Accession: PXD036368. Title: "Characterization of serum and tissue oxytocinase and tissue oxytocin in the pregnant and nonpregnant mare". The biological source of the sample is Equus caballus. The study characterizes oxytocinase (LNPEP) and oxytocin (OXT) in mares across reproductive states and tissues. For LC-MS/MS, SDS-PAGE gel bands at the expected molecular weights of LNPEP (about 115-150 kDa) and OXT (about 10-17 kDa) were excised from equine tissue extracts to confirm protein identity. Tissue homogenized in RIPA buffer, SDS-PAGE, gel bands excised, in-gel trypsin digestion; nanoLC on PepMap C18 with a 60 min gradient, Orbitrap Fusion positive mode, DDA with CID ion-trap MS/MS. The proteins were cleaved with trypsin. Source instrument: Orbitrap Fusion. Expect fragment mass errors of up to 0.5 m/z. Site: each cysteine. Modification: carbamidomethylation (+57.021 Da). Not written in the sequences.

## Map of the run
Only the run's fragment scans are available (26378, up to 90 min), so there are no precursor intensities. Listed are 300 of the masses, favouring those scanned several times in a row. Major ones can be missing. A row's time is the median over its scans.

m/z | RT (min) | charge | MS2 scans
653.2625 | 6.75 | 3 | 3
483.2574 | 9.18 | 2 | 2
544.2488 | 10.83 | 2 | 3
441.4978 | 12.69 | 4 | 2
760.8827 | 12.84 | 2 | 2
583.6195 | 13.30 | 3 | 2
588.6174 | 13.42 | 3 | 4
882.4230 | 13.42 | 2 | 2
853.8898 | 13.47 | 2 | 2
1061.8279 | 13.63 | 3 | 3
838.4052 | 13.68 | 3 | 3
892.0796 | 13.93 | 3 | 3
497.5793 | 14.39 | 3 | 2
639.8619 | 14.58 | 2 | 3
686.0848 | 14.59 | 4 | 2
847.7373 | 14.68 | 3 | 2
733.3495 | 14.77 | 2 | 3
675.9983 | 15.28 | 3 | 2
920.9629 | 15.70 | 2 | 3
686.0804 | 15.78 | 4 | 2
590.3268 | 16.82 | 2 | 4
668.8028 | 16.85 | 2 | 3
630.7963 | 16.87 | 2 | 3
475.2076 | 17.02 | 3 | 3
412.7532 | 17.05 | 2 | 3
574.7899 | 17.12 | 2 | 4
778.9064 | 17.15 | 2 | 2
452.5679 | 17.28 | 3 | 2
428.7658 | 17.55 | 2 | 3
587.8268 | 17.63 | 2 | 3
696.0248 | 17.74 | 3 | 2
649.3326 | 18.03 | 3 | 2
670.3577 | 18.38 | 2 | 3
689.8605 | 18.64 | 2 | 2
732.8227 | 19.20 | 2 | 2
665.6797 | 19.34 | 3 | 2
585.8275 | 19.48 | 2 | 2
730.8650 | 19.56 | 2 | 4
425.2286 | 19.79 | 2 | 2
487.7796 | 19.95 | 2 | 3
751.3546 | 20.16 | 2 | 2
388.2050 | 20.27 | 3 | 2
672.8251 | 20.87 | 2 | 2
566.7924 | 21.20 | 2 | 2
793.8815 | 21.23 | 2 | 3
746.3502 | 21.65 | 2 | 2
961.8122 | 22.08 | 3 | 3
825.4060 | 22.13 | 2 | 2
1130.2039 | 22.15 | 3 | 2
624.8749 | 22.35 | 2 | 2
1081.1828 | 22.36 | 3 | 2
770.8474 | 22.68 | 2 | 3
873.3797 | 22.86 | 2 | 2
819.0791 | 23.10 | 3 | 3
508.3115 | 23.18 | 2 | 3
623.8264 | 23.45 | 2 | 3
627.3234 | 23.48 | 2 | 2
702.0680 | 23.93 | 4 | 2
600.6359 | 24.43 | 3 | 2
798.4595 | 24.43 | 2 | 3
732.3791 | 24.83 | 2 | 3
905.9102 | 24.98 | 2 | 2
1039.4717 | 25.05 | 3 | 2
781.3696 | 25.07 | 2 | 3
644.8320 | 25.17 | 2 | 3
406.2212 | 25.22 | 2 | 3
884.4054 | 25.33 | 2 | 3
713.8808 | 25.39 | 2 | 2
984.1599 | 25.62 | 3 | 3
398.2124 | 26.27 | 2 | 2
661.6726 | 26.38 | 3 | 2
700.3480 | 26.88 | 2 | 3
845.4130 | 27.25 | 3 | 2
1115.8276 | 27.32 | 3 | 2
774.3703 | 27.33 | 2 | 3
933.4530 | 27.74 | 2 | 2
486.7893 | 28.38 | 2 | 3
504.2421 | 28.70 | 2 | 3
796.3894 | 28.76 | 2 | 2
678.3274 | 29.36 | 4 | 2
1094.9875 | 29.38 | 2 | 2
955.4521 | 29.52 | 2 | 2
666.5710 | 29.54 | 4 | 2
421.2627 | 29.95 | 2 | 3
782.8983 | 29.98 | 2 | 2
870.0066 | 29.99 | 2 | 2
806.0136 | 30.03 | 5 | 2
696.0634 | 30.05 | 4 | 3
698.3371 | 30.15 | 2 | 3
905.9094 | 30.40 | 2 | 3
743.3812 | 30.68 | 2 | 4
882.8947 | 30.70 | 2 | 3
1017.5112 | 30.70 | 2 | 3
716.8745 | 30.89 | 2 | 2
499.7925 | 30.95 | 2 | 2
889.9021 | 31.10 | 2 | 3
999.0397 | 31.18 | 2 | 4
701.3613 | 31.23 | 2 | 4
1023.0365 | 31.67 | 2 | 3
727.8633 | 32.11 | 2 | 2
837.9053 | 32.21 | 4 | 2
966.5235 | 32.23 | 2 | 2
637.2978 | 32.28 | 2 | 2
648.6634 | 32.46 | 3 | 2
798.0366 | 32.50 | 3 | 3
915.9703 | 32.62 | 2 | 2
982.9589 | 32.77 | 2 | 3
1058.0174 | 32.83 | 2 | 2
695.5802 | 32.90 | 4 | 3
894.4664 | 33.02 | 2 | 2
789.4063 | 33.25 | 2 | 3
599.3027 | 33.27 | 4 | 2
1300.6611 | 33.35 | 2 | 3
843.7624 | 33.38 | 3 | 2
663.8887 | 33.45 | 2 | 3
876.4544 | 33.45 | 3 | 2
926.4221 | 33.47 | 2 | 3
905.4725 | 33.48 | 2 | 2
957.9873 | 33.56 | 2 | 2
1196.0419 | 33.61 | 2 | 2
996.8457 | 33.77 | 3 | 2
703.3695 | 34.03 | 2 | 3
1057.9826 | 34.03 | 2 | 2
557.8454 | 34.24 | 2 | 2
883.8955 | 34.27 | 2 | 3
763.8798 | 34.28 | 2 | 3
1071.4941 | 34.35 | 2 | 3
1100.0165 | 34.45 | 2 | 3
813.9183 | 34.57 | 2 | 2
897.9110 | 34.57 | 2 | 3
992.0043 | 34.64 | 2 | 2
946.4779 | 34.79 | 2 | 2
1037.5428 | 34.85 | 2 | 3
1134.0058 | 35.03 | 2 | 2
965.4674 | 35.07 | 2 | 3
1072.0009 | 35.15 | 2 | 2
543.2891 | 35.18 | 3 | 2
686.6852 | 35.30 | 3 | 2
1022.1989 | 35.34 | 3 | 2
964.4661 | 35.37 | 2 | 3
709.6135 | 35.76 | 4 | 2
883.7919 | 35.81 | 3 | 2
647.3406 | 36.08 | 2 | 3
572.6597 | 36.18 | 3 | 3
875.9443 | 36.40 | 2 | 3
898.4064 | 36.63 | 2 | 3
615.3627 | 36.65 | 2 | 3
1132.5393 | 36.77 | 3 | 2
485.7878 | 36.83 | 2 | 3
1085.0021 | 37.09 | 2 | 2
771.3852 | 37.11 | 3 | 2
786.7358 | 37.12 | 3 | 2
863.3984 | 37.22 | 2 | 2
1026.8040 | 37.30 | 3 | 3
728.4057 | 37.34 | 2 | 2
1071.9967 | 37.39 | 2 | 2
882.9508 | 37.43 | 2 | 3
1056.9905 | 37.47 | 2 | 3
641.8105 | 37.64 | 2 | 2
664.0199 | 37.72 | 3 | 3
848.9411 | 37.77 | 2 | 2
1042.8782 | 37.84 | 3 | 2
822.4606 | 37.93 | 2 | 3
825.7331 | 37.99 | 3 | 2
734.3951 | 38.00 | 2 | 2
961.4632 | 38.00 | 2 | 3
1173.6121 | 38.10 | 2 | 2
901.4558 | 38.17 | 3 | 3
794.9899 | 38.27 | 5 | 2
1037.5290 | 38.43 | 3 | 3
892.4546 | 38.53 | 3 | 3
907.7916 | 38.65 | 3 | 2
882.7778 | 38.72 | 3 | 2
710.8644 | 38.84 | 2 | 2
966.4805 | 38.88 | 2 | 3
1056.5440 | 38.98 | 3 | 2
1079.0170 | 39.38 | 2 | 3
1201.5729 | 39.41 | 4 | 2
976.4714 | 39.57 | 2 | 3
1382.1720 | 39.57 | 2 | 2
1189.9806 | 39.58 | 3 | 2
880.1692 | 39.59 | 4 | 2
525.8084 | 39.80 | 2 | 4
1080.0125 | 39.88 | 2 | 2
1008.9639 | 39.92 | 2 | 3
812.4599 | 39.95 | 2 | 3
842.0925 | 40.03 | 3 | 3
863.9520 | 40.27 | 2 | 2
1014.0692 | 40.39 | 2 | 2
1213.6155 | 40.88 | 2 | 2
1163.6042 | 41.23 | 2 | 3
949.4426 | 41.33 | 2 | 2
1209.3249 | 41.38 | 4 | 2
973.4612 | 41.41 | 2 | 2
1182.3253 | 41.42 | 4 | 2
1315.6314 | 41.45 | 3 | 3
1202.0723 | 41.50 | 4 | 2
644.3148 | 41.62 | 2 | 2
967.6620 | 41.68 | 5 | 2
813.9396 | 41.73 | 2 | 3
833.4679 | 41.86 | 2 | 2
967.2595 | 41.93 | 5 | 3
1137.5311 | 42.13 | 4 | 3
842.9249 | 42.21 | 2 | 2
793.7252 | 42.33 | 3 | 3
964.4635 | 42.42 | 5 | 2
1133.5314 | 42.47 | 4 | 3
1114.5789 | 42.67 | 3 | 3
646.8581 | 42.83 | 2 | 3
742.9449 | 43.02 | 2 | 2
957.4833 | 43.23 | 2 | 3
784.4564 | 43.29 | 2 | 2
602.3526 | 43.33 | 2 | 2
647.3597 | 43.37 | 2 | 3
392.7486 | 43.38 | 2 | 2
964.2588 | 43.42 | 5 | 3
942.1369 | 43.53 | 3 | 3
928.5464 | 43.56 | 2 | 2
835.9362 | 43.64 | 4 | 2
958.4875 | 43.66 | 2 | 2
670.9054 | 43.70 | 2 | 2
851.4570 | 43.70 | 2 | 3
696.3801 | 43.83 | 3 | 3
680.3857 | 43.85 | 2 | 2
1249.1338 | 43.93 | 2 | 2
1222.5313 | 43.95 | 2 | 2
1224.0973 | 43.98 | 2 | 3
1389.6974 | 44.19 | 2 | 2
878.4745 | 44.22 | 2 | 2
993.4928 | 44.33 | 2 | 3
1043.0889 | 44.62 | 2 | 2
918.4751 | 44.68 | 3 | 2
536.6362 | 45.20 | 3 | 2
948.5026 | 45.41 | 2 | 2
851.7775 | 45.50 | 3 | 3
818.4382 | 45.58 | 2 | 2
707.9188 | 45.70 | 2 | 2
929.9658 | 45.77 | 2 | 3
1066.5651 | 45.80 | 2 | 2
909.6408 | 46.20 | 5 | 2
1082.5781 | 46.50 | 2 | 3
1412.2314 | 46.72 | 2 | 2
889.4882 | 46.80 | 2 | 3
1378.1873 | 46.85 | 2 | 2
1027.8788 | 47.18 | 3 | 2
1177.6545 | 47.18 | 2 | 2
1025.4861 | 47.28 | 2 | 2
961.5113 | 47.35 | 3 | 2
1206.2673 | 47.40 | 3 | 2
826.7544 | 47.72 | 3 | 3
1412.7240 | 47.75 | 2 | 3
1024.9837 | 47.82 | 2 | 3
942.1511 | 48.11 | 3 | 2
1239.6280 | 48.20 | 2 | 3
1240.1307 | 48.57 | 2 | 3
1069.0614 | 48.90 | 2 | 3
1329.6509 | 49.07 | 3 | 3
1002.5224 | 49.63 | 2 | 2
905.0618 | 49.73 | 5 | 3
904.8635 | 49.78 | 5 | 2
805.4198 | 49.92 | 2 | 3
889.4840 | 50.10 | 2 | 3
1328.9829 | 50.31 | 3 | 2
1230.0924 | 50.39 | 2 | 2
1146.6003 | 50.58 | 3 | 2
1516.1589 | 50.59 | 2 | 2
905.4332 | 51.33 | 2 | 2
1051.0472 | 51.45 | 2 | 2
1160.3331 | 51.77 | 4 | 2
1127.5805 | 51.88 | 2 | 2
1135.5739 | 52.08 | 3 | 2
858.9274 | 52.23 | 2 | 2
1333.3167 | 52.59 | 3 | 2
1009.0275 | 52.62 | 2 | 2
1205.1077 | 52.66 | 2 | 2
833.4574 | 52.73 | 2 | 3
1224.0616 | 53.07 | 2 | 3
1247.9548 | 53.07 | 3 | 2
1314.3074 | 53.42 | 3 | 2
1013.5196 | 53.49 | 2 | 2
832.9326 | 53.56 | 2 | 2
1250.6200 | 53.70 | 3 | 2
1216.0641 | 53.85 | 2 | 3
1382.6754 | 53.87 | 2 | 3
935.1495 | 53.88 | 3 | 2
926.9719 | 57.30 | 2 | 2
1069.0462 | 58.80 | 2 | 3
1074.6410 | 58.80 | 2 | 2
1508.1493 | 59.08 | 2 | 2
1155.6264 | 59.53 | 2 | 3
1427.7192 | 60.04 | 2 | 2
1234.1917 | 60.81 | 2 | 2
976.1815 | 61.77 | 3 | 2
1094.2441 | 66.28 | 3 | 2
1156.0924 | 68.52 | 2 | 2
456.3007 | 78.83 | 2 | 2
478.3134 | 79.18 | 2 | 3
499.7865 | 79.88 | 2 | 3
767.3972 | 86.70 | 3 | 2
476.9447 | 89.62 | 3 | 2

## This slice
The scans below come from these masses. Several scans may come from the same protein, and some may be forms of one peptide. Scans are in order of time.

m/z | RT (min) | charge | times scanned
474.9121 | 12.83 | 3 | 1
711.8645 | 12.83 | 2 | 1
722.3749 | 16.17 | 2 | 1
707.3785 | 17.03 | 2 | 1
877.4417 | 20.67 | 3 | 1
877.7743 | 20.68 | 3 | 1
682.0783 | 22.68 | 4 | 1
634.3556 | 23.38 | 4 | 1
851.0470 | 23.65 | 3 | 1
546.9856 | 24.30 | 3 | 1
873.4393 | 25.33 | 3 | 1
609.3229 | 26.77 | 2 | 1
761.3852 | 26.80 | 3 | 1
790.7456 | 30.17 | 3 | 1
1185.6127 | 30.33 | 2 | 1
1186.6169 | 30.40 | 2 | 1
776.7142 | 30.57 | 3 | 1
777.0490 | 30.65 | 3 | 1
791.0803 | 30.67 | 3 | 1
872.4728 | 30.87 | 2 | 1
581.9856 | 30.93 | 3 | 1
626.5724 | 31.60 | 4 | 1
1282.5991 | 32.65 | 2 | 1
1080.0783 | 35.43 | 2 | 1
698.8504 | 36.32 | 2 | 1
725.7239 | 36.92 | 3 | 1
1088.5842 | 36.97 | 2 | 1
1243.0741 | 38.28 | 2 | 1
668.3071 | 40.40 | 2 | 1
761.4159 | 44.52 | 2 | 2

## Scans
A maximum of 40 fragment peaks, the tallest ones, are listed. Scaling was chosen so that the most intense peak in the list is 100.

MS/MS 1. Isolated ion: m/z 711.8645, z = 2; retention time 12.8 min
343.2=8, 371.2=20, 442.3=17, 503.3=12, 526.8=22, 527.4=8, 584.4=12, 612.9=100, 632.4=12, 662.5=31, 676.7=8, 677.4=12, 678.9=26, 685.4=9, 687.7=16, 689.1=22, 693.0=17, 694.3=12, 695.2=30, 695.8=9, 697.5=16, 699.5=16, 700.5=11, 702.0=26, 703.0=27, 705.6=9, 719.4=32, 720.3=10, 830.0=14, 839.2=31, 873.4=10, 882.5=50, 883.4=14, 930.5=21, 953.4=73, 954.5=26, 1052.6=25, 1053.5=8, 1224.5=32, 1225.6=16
Peptide candidates:
#1 VVGDVAYSEAKER (confident)
Protein: C-1-tetrahydrofolate synthase, cytoplasmic (MTHFD1, A0A9L0SVF2)
Matched peaks:
- y4, 503.3
- y5, 632.4
- y6, 719.4
- y7, 882.5
- y8, 953.4
- y9, 1052.6
- y9²⁺, 526.8
- y10²⁺, 584.4
- y11, 1224.5
- y11²⁺, 612.9
- y12²⁺, 662.5
- b4, 371.2
- a4, 343.2
- a5, 442.3
- precursor-H2O²⁺, 703.0
- y6 M+1, 720.3
- y7 M+1, 883.4
- y8 M+1, 954.5
- y9 M+1, 1053.5
- y11 M+1, 1225.6

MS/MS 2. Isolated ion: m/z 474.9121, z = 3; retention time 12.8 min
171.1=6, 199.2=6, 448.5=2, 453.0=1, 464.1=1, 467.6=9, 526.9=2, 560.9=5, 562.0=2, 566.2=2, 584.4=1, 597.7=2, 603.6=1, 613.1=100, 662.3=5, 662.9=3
The same neutral mass as scan 1, at another charge and at about the same time. Recurring here: scan 1's y9²⁺, y11²⁺ and y12²⁺.
Peptide candidates:
#1 VVGDVAYSEAKER (probable)
Protein: C-1-tetrahydrofolate synthase, cytoplasmic (MTHFD1, A0A9L0SVF2)
Matched peaks:
- y9²⁺, 526.9
- y11²⁺, 613.1
- y12²⁺, 662.3
- b2, 199.2
- a2, 171.1

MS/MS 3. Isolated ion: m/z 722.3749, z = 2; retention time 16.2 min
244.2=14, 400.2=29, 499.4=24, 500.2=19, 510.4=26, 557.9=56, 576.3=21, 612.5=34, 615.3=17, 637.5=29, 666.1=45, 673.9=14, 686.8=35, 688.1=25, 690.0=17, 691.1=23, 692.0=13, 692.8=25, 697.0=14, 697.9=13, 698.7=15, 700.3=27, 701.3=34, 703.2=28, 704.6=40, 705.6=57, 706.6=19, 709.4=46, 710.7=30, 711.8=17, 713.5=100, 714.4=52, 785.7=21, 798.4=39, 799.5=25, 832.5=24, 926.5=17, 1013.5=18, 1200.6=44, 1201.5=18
Peptide candidates:
#1 [+42.0106]-ATDTSQGELVRPK (confident)
Protein: Heterochromatin protein 1-binding protein 3 (HP1BP3, A0A9L0SJG6)
Matched peaks:
- y2, 244.2
- y3, 400.2
- y4, 499.4
- y5, 612.5
- y7, 798.4
- y8, 926.5
- y9, 1013.5
- y10²⁺, 557.9
- y11²⁺, 615.3
- y12²⁺, 666.1
- b7, 703.2
- b8, 832.5
- b11, 1200.6
- precursor-H2O²⁺, 713.5
- y7 M+1, 799.5
- b11 M+1, 1201.5

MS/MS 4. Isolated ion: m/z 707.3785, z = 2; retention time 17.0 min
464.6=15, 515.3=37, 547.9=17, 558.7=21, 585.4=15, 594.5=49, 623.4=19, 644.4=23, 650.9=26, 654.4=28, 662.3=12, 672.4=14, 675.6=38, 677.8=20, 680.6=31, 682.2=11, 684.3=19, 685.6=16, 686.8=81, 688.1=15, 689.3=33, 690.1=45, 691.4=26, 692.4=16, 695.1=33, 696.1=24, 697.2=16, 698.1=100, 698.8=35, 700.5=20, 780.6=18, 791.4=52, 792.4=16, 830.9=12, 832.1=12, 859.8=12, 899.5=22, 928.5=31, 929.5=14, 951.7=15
Peptide candidates:
#1 ILASTHFEPTAAR (confident)
Protein: Endoplasmic reticulum aminopeptidase 1 (ERAP1, A0A9L0QXU6)
Matched peaks:
- y5, 515.3
- y6, 644.4
- y7, 791.4
- y8, 928.5
- y11²⁺, 594.5
- y12²⁺, 650.9
- b6, 623.4
- b8, 899.5
- precursor-H2O²⁺, 698.1
- y7 M+1, 792.4
- y8 M+1, 929.5

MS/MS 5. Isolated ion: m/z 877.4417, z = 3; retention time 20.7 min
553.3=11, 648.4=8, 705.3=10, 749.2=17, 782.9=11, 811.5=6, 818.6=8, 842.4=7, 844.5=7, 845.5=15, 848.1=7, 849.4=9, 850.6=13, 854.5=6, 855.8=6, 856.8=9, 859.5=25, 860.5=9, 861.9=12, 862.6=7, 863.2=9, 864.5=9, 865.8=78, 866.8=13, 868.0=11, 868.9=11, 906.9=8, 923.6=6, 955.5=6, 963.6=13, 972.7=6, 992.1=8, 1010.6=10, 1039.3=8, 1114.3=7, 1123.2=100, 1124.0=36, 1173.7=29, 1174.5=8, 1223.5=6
Peptide candidates:
#1 ANVTPQSSSELRPTTTAALGPGM[+15.9949]EAK (probable)
Protein: 1-phosphatidylinositol 4,5-bisphosphate phosphodiesterase (PLCB4, A0A3Q2HA18)
Matched peaks:
- y6, 648.4
- y7, 705.3
- y8, 818.6
- y18²⁺, 923.6
- y20²⁺, 1010.6
- y22²⁺, 1123.2
- y22³⁺, 749.2
- y23²⁺, 1173.7
- y23³⁺, 782.9
- y24²⁺, 1223.5
- b18²⁺, 906.9
- b19²⁺, 963.6
- b20²⁺, 992.1
- b9-H2O, 854.5
- b17-H2O²⁺, 862.6
- a9, 844.5

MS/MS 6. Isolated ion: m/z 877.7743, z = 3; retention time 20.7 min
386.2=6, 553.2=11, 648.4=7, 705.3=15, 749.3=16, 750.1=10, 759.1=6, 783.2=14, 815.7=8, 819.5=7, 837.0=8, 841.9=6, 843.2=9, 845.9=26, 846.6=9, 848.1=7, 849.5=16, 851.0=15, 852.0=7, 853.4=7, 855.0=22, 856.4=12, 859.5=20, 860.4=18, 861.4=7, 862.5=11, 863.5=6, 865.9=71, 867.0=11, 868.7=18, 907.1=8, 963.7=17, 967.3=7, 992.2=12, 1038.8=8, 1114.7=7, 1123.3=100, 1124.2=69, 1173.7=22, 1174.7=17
Peptide candidates:
#1 ANVTPQSSSELRPTTTAALGP[+15.9949]GMEAK selected as M+1 (likely)
#2 ANVTPQSSSELRPTTTAALGPGM[+15.9949]EAK selected as M+1 (unlikely)
These differ only in where the modification sits.
Protein: 1-phosphatidylinositol 4,5-bisphosphate phosphodiesterase (PLCB4, A0A3Q2HA18)
Matched peaks, taking the likeliest candidate:
- y6, 648.4
- y7, 705.3
- y15²⁺, 759.1
- y16²⁺, 815.7
- y19²⁺, 967.3
- y22²⁺, 1123.3
- y22³⁺, 749.3
- y23²⁺, 1173.7
- b4, 386.2
- b18²⁺, 907.1
- b19²⁺, 963.7
- b20²⁺, 992.2
- b17-H2O²⁺, 862.5

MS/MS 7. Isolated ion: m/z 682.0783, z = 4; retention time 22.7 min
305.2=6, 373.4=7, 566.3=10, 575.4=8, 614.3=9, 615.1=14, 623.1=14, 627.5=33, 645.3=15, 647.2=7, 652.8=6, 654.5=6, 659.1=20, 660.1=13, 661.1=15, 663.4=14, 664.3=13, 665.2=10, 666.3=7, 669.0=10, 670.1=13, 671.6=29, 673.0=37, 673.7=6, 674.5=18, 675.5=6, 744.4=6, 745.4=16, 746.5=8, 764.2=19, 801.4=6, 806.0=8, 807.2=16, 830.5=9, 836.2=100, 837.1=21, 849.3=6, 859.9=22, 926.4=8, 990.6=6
Peptide candidates:
#1 FASEAEDKVREDCCPGKPLNVFR selected as M+1 (probable)
Protein: Leucine--tRNA ligase, cytoplasmic (LARS1, A0A9L0TVJ4)
Matched peaks:
- y6, 745.4
- y6²⁺, 373.4
- y11²⁺, 674.5
- y16³⁺, 659.1
- y19³⁺, 764.2
- y20³⁺, 807.2
- y21³⁺, 836.2
- y22³⁺, 859.9
- b14²⁺, 849.3
- b16²⁺, 926.4
- b17²⁺, 990.6
- y2-NH3, 305.2
- b11-H2O²⁺, 623.1
- y6 M+1, 746.5

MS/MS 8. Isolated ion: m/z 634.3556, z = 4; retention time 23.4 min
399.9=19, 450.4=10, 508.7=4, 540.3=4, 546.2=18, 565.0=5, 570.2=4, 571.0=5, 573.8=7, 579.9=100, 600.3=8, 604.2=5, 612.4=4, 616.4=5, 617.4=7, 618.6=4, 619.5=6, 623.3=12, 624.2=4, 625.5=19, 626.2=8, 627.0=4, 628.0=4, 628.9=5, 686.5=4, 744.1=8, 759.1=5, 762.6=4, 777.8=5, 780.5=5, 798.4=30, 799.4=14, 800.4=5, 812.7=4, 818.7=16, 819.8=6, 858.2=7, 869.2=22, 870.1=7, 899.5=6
Peptide candidates:
#1 LKHQPDGKYVVVTGITPTPLGEGK (probable)
Protein: C-1-tetrahydrofolate synthase, cytoplasmic (MTHFD1, A0A9L0SVF2)
Matched peaks:
- y6, 600.3
- y8, 798.4
- y8²⁺, 399.9
- y9, 899.5
- y9²⁺, 450.4
- b15²⁺, 818.7
- b15³⁺, 546.2
- b16²⁺, 869.2
- b16³⁺, 579.9
- y8 M+1, 799.4

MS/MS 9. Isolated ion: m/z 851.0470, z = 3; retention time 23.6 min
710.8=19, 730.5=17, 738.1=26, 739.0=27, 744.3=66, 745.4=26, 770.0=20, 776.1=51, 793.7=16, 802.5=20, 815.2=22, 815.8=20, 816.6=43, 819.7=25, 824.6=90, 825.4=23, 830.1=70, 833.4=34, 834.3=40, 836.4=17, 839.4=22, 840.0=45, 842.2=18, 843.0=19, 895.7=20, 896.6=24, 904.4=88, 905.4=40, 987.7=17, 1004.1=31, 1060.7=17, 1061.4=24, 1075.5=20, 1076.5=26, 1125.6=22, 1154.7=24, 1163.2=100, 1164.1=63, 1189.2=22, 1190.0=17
Peptide candidates:
#1 NTKNEDLWNSM[+15.9949]ANICPTDGAQR (probable)
Protein: Endoplasmic reticulum aminopeptidase 1 (ERAP1, A0A9L0QXU6)
Matched peaks:
- y7, 744.3
- y8, 904.4
- y14²⁺, 776.1
- b12²⁺, 710.8
- b14²⁺, 824.6
- b18²⁺, 1061.4
- b21²⁺, 1189.2
- y7 M+1, 745.4
- y8 M+1, 905.4

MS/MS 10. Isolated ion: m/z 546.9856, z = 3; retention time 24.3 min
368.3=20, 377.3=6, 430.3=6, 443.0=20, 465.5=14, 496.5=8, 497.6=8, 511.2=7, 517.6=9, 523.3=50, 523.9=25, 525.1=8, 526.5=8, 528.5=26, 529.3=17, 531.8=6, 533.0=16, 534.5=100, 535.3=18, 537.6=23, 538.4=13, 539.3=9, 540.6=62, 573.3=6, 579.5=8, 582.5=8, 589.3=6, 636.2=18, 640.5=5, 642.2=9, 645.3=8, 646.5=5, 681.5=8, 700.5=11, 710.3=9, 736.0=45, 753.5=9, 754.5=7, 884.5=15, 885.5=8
Peptide candidates:
#1 APAEILN[+0.9840]GKVVSAQIK (probable)
Protein: C-1-tetrahydrofolate synthase, cytoplasmic (MTHFD1, A0A9L0SVF2)
Matched peaks:
- y6, 645.3
- y9²⁺, 465.5
- y11²⁺, 579.5
- y12²⁺, 636.2
- y13²⁺, 700.5
- y14²⁺, 736.0
- b7, 710.3
- b14-H2O²⁺, 681.5
- y10²⁺ or y15³⁺, 523.3

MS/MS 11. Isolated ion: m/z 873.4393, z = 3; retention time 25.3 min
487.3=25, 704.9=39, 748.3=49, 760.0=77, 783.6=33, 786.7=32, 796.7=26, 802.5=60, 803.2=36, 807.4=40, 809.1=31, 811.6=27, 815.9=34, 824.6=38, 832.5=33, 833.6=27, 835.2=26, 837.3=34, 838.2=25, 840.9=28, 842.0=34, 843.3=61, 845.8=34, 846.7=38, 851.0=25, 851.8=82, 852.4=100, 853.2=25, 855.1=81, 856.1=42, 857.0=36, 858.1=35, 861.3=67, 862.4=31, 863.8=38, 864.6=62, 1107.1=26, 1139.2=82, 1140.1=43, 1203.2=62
Peptide candidates:
#1 IVGAPM[+15.9949]HDLLLWNHATVTTCHSK selected as M+1 (likely)
#2 IVGAP[+15.9949]MHDLLLWNHATVTTCHSK selected as M+1 (unlikely)
These differ only in where the modification sits.
Protein: C-1-tetrahydrofolate synthase, cytoplasmic (MTHFD1, A0A9L0SVF2), if the peptide is right
Matched peaks, taking the likeliest candidate:
- y7, 832.5
- y19²⁺, 1139.2
- y19³⁺, 760.0
- y20³⁺, 783.6
- y21²⁺, 1203.2
- b8, 837.3
- b14²⁺, 807.4
- b15²⁺, 843.3
- b22³⁺, 824.6

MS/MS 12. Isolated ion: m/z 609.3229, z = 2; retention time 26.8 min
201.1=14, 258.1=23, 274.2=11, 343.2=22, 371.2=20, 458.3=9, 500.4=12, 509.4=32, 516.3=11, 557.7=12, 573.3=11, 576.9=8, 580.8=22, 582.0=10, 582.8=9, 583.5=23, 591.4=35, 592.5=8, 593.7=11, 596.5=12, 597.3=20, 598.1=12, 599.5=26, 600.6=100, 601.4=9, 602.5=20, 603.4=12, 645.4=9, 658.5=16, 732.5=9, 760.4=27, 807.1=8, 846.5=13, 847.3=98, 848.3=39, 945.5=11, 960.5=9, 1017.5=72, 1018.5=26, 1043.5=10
Peptide candidates:
#1 SLGLSDEEIVR (confident)
Protein: Leucine--tRNA ligase, cytoplasmic (LARS1, A0A9L0TVJ4)
Matched peaks:
- y2, 274.2
- y4, 516.3
- y5, 645.4
- y6, 760.4
- y7, 847.3
- y8, 960.5
- y9, 1017.5
- y9²⁺, 509.4
- b2, 201.1
- b3, 258.1
- b4, 371.2
- b5, 458.3
- b6, 573.3
- b10, 1043.5
- a4, 343.2
- precursor-H2O²⁺, 600.6
- y7 M+1, 848.3
- y9 M+1, 1018.5

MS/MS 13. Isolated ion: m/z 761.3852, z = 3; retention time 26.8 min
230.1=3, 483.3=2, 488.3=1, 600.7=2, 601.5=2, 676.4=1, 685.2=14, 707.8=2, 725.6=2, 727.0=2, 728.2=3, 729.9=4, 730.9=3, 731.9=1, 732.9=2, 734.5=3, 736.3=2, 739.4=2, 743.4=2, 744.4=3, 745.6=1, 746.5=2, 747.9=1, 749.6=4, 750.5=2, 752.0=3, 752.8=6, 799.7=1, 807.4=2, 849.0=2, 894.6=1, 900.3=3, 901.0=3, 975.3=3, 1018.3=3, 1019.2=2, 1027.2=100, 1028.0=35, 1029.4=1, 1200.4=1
Peptide candidates:
#1 TQPGVSVSLVNPQPSN[+0.9840]GHFSTK (probable)
Protein: Leucine--tRNA ligase, cytoplasmic (LARS1, A0A9L0TVJ4)
Matched peaks:
- y15²⁺, 807.4
- y20²⁺, 1027.2
- y20³⁺, 685.2
- b15²⁺, 746.5
- b8-NH3, 739.4

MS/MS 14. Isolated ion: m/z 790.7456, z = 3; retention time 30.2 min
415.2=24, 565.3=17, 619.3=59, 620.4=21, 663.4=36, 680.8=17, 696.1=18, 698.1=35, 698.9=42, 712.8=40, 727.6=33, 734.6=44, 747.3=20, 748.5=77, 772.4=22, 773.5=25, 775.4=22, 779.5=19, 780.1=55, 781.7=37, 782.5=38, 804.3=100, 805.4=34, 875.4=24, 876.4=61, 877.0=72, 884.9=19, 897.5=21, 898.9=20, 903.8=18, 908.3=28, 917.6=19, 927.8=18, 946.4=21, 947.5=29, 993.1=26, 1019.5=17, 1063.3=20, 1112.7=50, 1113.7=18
Peptide candidates:
#1 LDEEVNKGDILVVAAGQPEM[+15.9949]VK (probable)
Protein: C-1-tetrahydrofolate synthase, cytoplasmic (MTHFD1, A0A9L0SVF2)
Matched peaks:
- y5, 619.3
- y6, 747.3
- y7, 804.3
- y8, 875.4
- y9, 946.4
- b7²⁺, 415.2
- b12²⁺, 663.4
- b13²⁺, 712.8
- b14²⁺, 748.5
- b17²⁺, 876.4
- b20²⁺, 1063.3
- b21²⁺, 1112.7
- y5 M+1, 620.4
- y7 M+1, 805.4

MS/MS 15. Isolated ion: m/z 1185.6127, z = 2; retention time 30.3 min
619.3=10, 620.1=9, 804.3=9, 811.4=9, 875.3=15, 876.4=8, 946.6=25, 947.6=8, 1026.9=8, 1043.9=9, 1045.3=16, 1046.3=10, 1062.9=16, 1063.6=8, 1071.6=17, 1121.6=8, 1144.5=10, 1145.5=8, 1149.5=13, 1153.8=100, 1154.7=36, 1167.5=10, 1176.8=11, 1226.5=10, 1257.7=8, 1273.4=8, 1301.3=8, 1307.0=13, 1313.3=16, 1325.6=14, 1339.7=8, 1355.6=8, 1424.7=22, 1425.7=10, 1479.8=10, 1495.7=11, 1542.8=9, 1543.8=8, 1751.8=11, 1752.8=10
The same neutral mass as scan 14, at another charge and at about the same time. Recurring here: scan 14's y5, y7 and y8.
Peptide candidates:
#1 LDEEVNKGDILVVAAGQPEM[+15.9949]VK (probable)
Protein: C-1-tetrahydrofolate synthase, cytoplasmic (MTHFD1, A0A9L0SVF2)
Matched peaks:
- y5, 619.3
- y7, 804.3
- y8, 875.3
- y10, 1045.3
- y11, 1144.5
- y12, 1257.7
- y15, 1542.8
- y20²⁺, 1071.6
- b11, 1226.5
- b12, 1325.6
- b13, 1424.7
- b14, 1495.7
- b17, 1751.8
- b7-NH3, 811.4
- precursor-H2O²⁺, 1176.8
- y8 M+1, 876.4
- y10 M+1, 1046.3
- y11 M+1, 1145.5
- b13 M+1, 1425.7
- y15 M+1, 1543.8
- b17 M+1, 1752.8

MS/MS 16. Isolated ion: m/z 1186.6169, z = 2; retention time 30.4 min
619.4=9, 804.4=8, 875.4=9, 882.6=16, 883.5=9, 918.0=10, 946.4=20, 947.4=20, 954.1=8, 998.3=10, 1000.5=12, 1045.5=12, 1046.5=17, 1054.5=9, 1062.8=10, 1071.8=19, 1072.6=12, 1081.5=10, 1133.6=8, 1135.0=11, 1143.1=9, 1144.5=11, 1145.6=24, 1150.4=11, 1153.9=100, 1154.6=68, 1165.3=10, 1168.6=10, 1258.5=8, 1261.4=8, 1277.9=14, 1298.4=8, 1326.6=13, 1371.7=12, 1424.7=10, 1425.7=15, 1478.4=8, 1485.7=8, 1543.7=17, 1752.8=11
Peptide candidates:
#1 LDEEVNKGDILVVAAGQPEM[+15.9949]VK selected as M+2 (likely)
#2 LDEEVNKGDILVVAAGQP[+15.9949]EMVK selected as M+2 (unlikely)
These differ only in where the modification sits.
Protein: C-1-tetrahydrofolate synthase, cytoplasmic (MTHFD1, A0A9L0SVF2)
Matched peaks, taking the likeliest candidate:
- y5, 619.4
- y7, 804.4
- y8, 875.4
- y9, 946.4
- y10, 1045.5
- y11, 1144.5
- y14, 1485.7
- y20²⁺, 1071.8
- b9, 1000.5
- b13, 1424.7

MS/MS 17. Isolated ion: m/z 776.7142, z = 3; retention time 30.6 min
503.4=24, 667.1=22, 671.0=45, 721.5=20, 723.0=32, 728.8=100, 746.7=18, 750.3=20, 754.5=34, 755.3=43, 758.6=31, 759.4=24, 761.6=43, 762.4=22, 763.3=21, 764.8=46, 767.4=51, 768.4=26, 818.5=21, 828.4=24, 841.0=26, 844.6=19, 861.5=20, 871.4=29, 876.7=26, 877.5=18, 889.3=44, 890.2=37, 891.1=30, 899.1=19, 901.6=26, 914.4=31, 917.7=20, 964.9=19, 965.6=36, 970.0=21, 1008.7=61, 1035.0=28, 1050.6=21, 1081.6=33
Peptide candidates:
#1 SGPASTFNDRVFASEM[+15.9949]NAGIIK (probable)
Protein: Leucine--tRNA ligase, cytoplasmic (LARS1, A0A9L0TVJ4)
Matched peaks:
- y15²⁺, 841.0
- y17²⁺, 964.9
- y18²⁺, 1008.7
- y20³⁺, 728.8
- y16²⁺ or b17²⁺, 914.4
- b20²⁺ or y19-H2O²⁺, 1035.0

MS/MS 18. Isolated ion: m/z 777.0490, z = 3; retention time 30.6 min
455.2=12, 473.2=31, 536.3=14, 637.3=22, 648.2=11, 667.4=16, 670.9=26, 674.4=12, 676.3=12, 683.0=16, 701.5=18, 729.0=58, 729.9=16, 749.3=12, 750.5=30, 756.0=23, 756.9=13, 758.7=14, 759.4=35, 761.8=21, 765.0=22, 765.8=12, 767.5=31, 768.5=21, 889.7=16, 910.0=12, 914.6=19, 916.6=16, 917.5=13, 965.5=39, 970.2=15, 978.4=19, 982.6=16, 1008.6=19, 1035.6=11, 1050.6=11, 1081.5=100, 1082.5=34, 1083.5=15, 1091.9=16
Peptide candidates:
#1 SGPASTFNDRVFASEM[+15.9949]NAGIIK selected as M+1 (possible)
Protein: Leucine--tRNA ligase, cytoplasmic (LARS1, A0A9L0TVJ4), if the peptide is right
Matched peaks:
- y18²⁺, 1008.6
- y20³⁺, 729.0
- b21²⁺, 1091.9
- b7 or y12²⁺, 648.2
- b17²⁺ or y16²⁺, 914.6
- y9 or b19²⁺, 978.4

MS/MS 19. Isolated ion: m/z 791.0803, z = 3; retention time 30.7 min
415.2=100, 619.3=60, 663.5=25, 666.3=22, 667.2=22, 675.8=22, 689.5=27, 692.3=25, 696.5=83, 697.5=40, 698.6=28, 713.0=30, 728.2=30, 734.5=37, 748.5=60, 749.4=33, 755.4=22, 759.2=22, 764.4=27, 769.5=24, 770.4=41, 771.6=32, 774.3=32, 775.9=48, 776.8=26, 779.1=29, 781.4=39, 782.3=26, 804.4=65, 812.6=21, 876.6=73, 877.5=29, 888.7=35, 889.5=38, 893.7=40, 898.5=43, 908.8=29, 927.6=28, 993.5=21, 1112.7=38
Peptide candidates:
#1 LDEEVNKGDILVVAAGQPEM[+15.9949]VK selected as M+1 (possible)
#2 LDEEVNKGDILVVAAGQP[+15.9949]EMVK selected as M+1 (unlikely)
These differ only in where the modification sits.
Protein: C-1-tetrahydrofolate synthase, cytoplasmic (MTHFD1, A0A9L0SVF2), if the peptide is right
Matched peaks, taking the likeliest candidate:
- y5, 619.3
- y7, 804.4
- b12²⁺, 663.5
- b13²⁺, 713.0
- b14²⁺, 748.5
- b16²⁺, 812.6
- b17²⁺, 876.6
- b21²⁺, 1112.7

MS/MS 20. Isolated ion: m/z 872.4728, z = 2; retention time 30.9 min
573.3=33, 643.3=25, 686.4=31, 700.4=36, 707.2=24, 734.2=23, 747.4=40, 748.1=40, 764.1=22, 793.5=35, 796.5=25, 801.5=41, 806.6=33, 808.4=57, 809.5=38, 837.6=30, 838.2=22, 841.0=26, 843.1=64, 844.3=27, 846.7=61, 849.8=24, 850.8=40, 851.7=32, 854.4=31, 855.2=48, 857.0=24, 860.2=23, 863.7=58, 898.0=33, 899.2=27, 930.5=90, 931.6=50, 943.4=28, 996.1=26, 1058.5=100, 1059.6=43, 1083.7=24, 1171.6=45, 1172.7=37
Peptide candidates:
#1 GCLELIKETGVQIAGR (confident)
Protein: C-1-tetrahydrofolate synthase, cytoplasmic (MTHFD1, A0A9L0SVF2)
Matched peaks:
- y6, 643.3
- y7, 700.4
- y8, 801.5
- y9, 930.5
- y10, 1058.5
- y11, 1171.6
- y14²⁺, 764.1
- b5, 573.3
- b6, 686.4
- b8, 943.4
- b7-H2O, 796.5
- precursor-H2O²⁺, 863.7
- y9 M+1, 931.6
- y10 M+1, 1059.6
- y11 M+1, 1172.7

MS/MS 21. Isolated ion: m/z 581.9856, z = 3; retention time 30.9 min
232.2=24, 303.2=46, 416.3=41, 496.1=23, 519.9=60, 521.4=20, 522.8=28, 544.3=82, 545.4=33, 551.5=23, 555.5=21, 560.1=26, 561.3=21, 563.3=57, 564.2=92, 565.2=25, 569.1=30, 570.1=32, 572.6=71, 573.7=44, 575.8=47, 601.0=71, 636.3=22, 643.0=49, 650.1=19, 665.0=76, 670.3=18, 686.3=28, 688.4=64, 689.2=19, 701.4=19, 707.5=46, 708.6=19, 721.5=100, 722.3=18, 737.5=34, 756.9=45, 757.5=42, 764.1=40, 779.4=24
Peptide candidates:
#1 GCLELIKETGVQIAGR (confident)
Protein: C-1-tetrahydrofolate synthase, cytoplasmic (MTHFD1, A0A9L0SVF2)
Matched peaks:
- y2, 232.2
- y3, 303.2
- y4, 416.3
- y5, 544.3
- y12²⁺, 643.0
- y13²⁺, 707.5
- y14²⁺, 764.1
- y15³⁺, 563.3
- b6, 686.3
- b9²⁺, 522.8
- b10²⁺, 551.5
- b11²⁺, 601.0
- b12²⁺, 665.0
- b13²⁺, 721.5
- b14²⁺, 756.9
- y5 M+1, 545.4

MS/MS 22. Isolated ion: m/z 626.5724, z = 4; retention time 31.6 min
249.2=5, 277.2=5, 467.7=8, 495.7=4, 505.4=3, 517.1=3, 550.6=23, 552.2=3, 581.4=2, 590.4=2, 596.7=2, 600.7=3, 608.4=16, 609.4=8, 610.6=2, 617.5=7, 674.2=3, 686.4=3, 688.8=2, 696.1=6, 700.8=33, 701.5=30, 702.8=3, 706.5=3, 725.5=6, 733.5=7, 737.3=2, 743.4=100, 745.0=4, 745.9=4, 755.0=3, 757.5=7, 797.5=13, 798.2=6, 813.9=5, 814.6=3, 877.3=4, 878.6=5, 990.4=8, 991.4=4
Peptide candidates:
#1 IYGADDIELLPEAQHKAEVYTK (probable)
Protein: C-1-tetrahydrofolate synthase, cytoplasmic (MTHFD1, A0A9L0SVF2)
Matched peaks:
- y13²⁺, 757.5
- y14²⁺, 813.9
- y15²⁺, 878.6
- y20³⁺, 743.4
- y21³⁺, 797.5
- b2, 277.2
- b8, 877.3
- b9, 990.4
- b11²⁺, 600.7
- a2, 249.2
- y12²⁺ or b13²⁺, 700.8
- b9 M+1, 991.4

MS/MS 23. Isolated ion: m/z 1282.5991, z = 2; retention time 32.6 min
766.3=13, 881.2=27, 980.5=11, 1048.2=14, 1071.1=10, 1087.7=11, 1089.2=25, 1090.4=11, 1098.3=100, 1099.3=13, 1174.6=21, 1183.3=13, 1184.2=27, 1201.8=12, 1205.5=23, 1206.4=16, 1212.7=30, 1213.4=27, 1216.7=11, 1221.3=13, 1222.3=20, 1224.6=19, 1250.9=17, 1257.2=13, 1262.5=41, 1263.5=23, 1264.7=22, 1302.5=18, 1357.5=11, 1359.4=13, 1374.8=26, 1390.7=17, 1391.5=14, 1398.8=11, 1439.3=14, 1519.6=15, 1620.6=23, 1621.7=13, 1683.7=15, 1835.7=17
Peptide candidates:
#1 VVGNPFDSQTEQGPQVDETQFNK (confident)
Protein: Aldehyde dehydrogenase, mitochondrial (ALDH2, P12762)
Matched peaks:
- y6, 766.3
- y7, 881.2
- y8, 980.5
- y10, 1205.5
- y11, 1262.5
- y12, 1390.7
- y13, 1519.6
- y14, 1620.6
- y16, 1835.7
- y19²⁺, 1098.3
- b12, 1302.5
- b13, 1359.4
- b16, 1683.7
- b11 or y21-H2O²⁺, 1174.6
- y10 M+1, 1206.4
- y11 M+1, 1263.5
- y12 M+1, 1391.5
- y14 M+1, 1621.7

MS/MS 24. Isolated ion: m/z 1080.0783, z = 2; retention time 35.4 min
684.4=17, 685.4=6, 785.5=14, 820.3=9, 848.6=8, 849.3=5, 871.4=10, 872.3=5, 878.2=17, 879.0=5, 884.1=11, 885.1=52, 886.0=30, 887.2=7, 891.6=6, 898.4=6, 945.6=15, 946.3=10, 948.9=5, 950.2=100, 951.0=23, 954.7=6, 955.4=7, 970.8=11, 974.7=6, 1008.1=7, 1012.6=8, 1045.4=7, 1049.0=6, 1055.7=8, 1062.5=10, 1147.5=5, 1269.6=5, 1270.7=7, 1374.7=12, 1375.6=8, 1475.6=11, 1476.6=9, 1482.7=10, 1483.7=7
Peptide candidates:
#1 FLPGYVGGVQEGAVTPAGVVNK (probable)
Protein: 7-dehydrocholesterol reductase (DHCR7, F6TQP5)
Matched peaks:
- y7, 684.4
- y8, 785.5
- y10, 955.4
- y11, 1012.6
- y13, 1269.6
- y16, 1482.7
- y20²⁺, 950.2
- b11, 1147.5
- b14, 1374.7
- b15, 1475.6
- y7 M+1, 685.4
- b14 M+1, 1375.6
- b15 M+1, 1476.6
- y16 M+1, 1483.7

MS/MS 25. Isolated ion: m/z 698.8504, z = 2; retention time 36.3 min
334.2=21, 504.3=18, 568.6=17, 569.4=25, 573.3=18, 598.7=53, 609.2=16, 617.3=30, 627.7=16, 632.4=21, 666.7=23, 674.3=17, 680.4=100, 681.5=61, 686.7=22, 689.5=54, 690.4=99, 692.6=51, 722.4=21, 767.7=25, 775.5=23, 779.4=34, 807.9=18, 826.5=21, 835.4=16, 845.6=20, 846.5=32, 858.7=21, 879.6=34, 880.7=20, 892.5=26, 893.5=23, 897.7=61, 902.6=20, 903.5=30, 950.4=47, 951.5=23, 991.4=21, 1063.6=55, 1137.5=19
Peptide candidates:
#1 WM[+15.9949]IAYNNLDLK (confident)
Protein: C-1-tetrahydrofolate synthase, cytoplasmic (MTHFD1, A0A9L0SVF2)
Matched peaks:
- y7, 879.6
- y8, 950.4
- y9, 1063.6
- b2, 334.2
- b9, 1137.5
- b7-NH3, 892.5
- precursor-H2O²⁺, 689.5
- y7 M+1, 880.7
- y8 M+1, 951.5

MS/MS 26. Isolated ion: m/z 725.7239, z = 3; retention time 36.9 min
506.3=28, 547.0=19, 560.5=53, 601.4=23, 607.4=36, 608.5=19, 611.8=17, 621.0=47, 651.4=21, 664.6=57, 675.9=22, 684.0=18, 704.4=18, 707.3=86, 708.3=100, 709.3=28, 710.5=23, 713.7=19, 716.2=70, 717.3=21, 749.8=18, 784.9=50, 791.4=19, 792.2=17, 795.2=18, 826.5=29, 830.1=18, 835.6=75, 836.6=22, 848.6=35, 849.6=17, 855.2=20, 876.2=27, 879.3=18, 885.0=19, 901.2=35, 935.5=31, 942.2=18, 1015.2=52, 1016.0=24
Peptide candidates:
#1 KGEPITTEDLGVSGALTVLM[+15.9949]K (probable)
Protein: C-1-tetrahydrofolate synthase, cytoplasmic (MTHFD1, A0A9L0SVF2)
Matched peaks:
- y4, 506.3
- y5, 607.4
- y7, 791.4
- y8, 848.6
- y9, 935.5
- b12²⁺, 621.0
- b13²⁺, 664.6
- b16²⁺, 784.9
- b17²⁺, 835.6
- b18²⁺, 885.0
- b20²⁺, 1015.2
- b14-H2O²⁺, 684.0
- b18-H2O²⁺, 876.2
- y5 M+1, 608.5
- y8 M+1, 849.6

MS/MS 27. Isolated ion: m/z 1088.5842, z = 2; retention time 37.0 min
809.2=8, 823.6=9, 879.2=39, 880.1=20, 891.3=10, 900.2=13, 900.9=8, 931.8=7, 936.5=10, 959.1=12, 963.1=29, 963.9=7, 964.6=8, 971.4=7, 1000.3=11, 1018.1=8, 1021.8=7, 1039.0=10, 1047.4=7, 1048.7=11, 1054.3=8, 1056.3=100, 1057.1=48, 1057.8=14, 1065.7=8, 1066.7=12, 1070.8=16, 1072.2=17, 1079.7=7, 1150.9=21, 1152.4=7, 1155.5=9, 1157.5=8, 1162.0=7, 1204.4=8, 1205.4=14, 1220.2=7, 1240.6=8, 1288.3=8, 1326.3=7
Peptide candidates:
#1 KGEPITTEDLGVSGALTVLM[+15.9949]K selected as M+1 (unlikely)
Protein: C-1-tetrahydrofolate synthase, cytoplasmic (MTHFD1, A0A9L0SVF2), if the peptide is right
Matched peaks:
- b9, 971.4
- b12, 1240.6
- b10-H2O, 1066.7

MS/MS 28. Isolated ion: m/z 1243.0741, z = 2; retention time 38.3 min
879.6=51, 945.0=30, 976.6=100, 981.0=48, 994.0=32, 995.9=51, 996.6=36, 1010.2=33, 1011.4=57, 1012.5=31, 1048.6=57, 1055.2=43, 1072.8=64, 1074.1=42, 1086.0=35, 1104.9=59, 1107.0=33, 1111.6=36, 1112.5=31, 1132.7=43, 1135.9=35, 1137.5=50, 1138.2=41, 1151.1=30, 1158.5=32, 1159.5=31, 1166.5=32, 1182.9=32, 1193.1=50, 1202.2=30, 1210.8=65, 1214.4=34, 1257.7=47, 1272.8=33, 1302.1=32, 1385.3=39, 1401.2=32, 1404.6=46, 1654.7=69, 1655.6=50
Peptide candidates:
#1 FELGSPSISYM[+15.9949]VM[+15.9949]GTTNQFSTR (probable)
Protein: Endoplasmic reticulum aminopeptidase 1 (ERAP1, A0A9L0QXU6)
Matched peaks:
- y9, 1011.4
- y10, 1158.5
- y11, 1257.7
- y12, 1404.6
- y14, 1654.7
- y17²⁺, 976.6
- y19²⁺, 1048.6
- y9 M+1, 1012.5
- y14 M+1, 1655.6

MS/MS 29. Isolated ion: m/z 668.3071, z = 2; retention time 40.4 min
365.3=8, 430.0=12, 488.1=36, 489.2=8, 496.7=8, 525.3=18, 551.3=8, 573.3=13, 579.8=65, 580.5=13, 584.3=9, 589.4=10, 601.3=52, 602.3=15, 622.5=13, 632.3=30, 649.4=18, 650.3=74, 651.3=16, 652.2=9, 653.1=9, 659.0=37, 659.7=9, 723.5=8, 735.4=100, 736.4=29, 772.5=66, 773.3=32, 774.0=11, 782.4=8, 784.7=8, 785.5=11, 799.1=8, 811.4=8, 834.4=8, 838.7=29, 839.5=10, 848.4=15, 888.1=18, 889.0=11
Peptide candidates:
#1 [-17.0265]-QGFGDLPICM[+15.9949]AK (probable)
Protein: C-1-tetrahydrofolate synthase, cytoplasmic (MTHFD1, A0A9L0SVF2)
Matched peaks:
- y3, 365.3
- y4, 525.3
- y6, 735.4
- y7, 848.4
- b5, 488.1
- b6, 601.3
- b8, 811.4
- a6, 573.3
- y10²⁺ or b6-NH3, 584.3
- precursor-H2O²⁺, 659.0
- b5 M+1, 489.2
- b6 M+1, 602.3
- y6 M+1, 736.4

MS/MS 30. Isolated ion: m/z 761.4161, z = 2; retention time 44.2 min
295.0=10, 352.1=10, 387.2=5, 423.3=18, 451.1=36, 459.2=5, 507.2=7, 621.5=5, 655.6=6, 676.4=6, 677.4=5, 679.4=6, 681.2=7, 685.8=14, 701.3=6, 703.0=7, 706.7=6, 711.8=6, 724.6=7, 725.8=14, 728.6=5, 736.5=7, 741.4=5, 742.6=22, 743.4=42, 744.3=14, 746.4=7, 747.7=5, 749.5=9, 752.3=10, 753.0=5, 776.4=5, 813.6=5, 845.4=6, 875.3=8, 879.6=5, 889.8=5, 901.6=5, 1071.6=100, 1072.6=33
Peptide candidates:
#1 M[+15.9949]FGVPVVVAVNAFR (confident)
Protein: C-1-tetrahydrofolate synthase, cytoplasmic (MTHFD1, A0A9L0SVF2)
Matched peaks:
- y4, 507.2
- y6, 677.4
- y7, 776.4
- y8, 875.3
- y10, 1071.6
- b2, 295.0
- b3, 352.1
- b4, 451.1
- b7, 746.4
- b8, 845.4
- a4, 423.3
- precursor-H2O²⁺, 752.3
- y10 M+1, 1072.6

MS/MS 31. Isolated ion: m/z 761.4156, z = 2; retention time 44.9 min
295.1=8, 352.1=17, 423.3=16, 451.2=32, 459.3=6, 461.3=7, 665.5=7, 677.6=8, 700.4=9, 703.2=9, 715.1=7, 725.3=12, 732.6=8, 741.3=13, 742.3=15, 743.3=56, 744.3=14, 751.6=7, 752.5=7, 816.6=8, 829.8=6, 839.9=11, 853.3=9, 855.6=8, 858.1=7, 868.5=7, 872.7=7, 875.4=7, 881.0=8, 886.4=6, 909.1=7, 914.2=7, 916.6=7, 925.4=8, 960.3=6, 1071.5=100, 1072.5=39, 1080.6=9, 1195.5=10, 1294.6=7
Same precursor as scan 30. The peaks in common include that scan's b2, b3, b4, y6, y8 and y10.
Peptide candidates:
#1 M[+15.9949]FGVPVVVAVNAFR (probable)
Protein: C-1-tetrahydrofolate synthase, cytoplasmic (MTHFD1, A0A9L0SVF2)
Matched peaks:
- y6, 677.6
- y8, 875.4
- y10, 1071.5
- b2, 295.1
- b3, 352.1
- b4, 451.2
- b9, 916.6
- a4, 423.3
- precursor-H2O²⁺, 752.5
- y10 M+1, 1072.5

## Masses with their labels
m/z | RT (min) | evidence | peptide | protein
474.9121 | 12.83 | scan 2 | VVGDVAYSEAKER | MTHFD1
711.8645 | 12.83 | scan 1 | VVGDVAYSEAKER | MTHFD1
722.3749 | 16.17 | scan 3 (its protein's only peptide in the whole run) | [+42.0106]-ATDTSQGELVRPK | HP1BP3 (rests on one peptide)
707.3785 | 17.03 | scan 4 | ILASTHFEPTAAR | ERAP1
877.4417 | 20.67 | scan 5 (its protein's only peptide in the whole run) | ANVTPQSSSELRPTTTAALGPGM[+15.9949]EAK | PLCB4 (rests on one peptide)
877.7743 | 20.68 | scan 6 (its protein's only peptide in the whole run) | ANVTPQSSSELRPTTTAALGP[+15.9949]GMEAK selected as M+1 (site uncertain) | PLCB4 (rests on one peptide)
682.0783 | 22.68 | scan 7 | FASEAEDKVREDCCPGKPLNVFR selected as M+1 | LARS1
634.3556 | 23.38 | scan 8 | LKHQPDGKYVVVTGITPTPLGEGK | MTHFD1
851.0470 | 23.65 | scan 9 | NTKNEDLWNSM[+15.9949]ANICPTDGAQR | ERAP1
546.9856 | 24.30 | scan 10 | APAEILN[+0.9840]GKVVSAQIK | MTHFD1
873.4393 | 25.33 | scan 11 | IVGAPM[+15.9949]HDLLLWNHATVTTCHSK selected as M+1 (uncertain) | MTHFD1, if the peptide is right
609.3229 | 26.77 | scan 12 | SLGLSDEEIVR | LARS1
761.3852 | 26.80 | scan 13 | TQPGVSVSLVNPQPSN[+0.9840]GHFSTK | LARS1
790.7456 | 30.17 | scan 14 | LDEEVNKGDILVVAAGQPEM[+15.9949]VK | MTHFD1
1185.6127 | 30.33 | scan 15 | LDEEVNKGDILVVAAGQPEM[+15.9949]VK | MTHFD1
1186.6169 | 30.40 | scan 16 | LDEEVNKGDILVVAAGQPEM[+15.9949]VK selected as M+2 (site uncertain) | MTHFD1
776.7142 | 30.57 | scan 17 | SGPASTFNDRVFASEM[+15.9949]NAGIIK | LARS1
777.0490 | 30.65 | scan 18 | SGPASTFNDRVFASEM[+15.9949]NAGIIK selected as M+1 (uncertain) | LARS1, if the peptide is right
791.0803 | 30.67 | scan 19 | LDEEVNKGDILVVAAGQPEM[+15.9949]VK selected as M+1 (uncertain) | MTHFD1, if the peptide is right
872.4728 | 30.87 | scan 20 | GCLELIKETGVQIAGR | MTHFD1
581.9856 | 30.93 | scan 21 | GCLELIKETGVQIAGR | MTHFD1
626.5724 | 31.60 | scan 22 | IYGADDIELLPEAQHKAEVYTK | MTHFD1
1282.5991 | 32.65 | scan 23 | VVGNPFDSQTEQGPQVDETQFNK | ALDH2
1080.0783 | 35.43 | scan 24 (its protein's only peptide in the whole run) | FLPGYVGGVQEGAVTPAGVVNK | DHCR7 (rests on one peptide)
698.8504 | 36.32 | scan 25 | WM[+15.9949]IAYNNLDLK | MTHFD1
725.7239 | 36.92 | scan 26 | KGEPITTEDLGVSGALTVLM[+15.9949]K | MTHFD1
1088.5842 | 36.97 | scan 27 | KGEPITTEDLGVSGALTVLM[+15.9949]K selected as M+1 (only a guess) | MTHFD1, if the peptide is right
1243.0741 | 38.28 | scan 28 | FELGSPSISYM[+15.9949]VM[+15.9949]GTTNQFSTR | ERAP1
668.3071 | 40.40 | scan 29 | [-17.0265]-QGFGDLPICM[+15.9949]AK | MTHFD1
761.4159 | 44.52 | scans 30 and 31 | M[+15.9949]FGVPVVVAVNAFR | MTHFD1

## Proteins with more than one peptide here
- Scans 1, 2, 8, 10, 14, 15, 16, 20, 21, 22, 25, 26, 29, 30 and 31: 10 peptides of C-1-tetrahydrofolate synthase, cytoplasmic (MTHFD1, A0A9L0SVF2). These scans cover residues 2-17, 151-166, 202-223, 252-264, 303-313, 363-386, 596-616, 747-760 and 833-866 of its 941 residues. Scans 11, 19 and 27 may belong here too.
- Scans 4, 9 and 28: 3 peptides of Endoplasmic reticulum aminopeptidase 1 (ERAP1, A0A9L0QXU6). These scans cover residues 269-281, 565-586 and 957-978 of its 1034 residues.
- Scans 7, 12, 13 and 17: 4 peptides of Leucine--tRNA ligase, cytoplasmic (LARS1, A0A9L0TVJ4). These scans cover residues 179-189, 802-823 and 1056-1100 of its 1192 residues. Scan 18 may belong here too.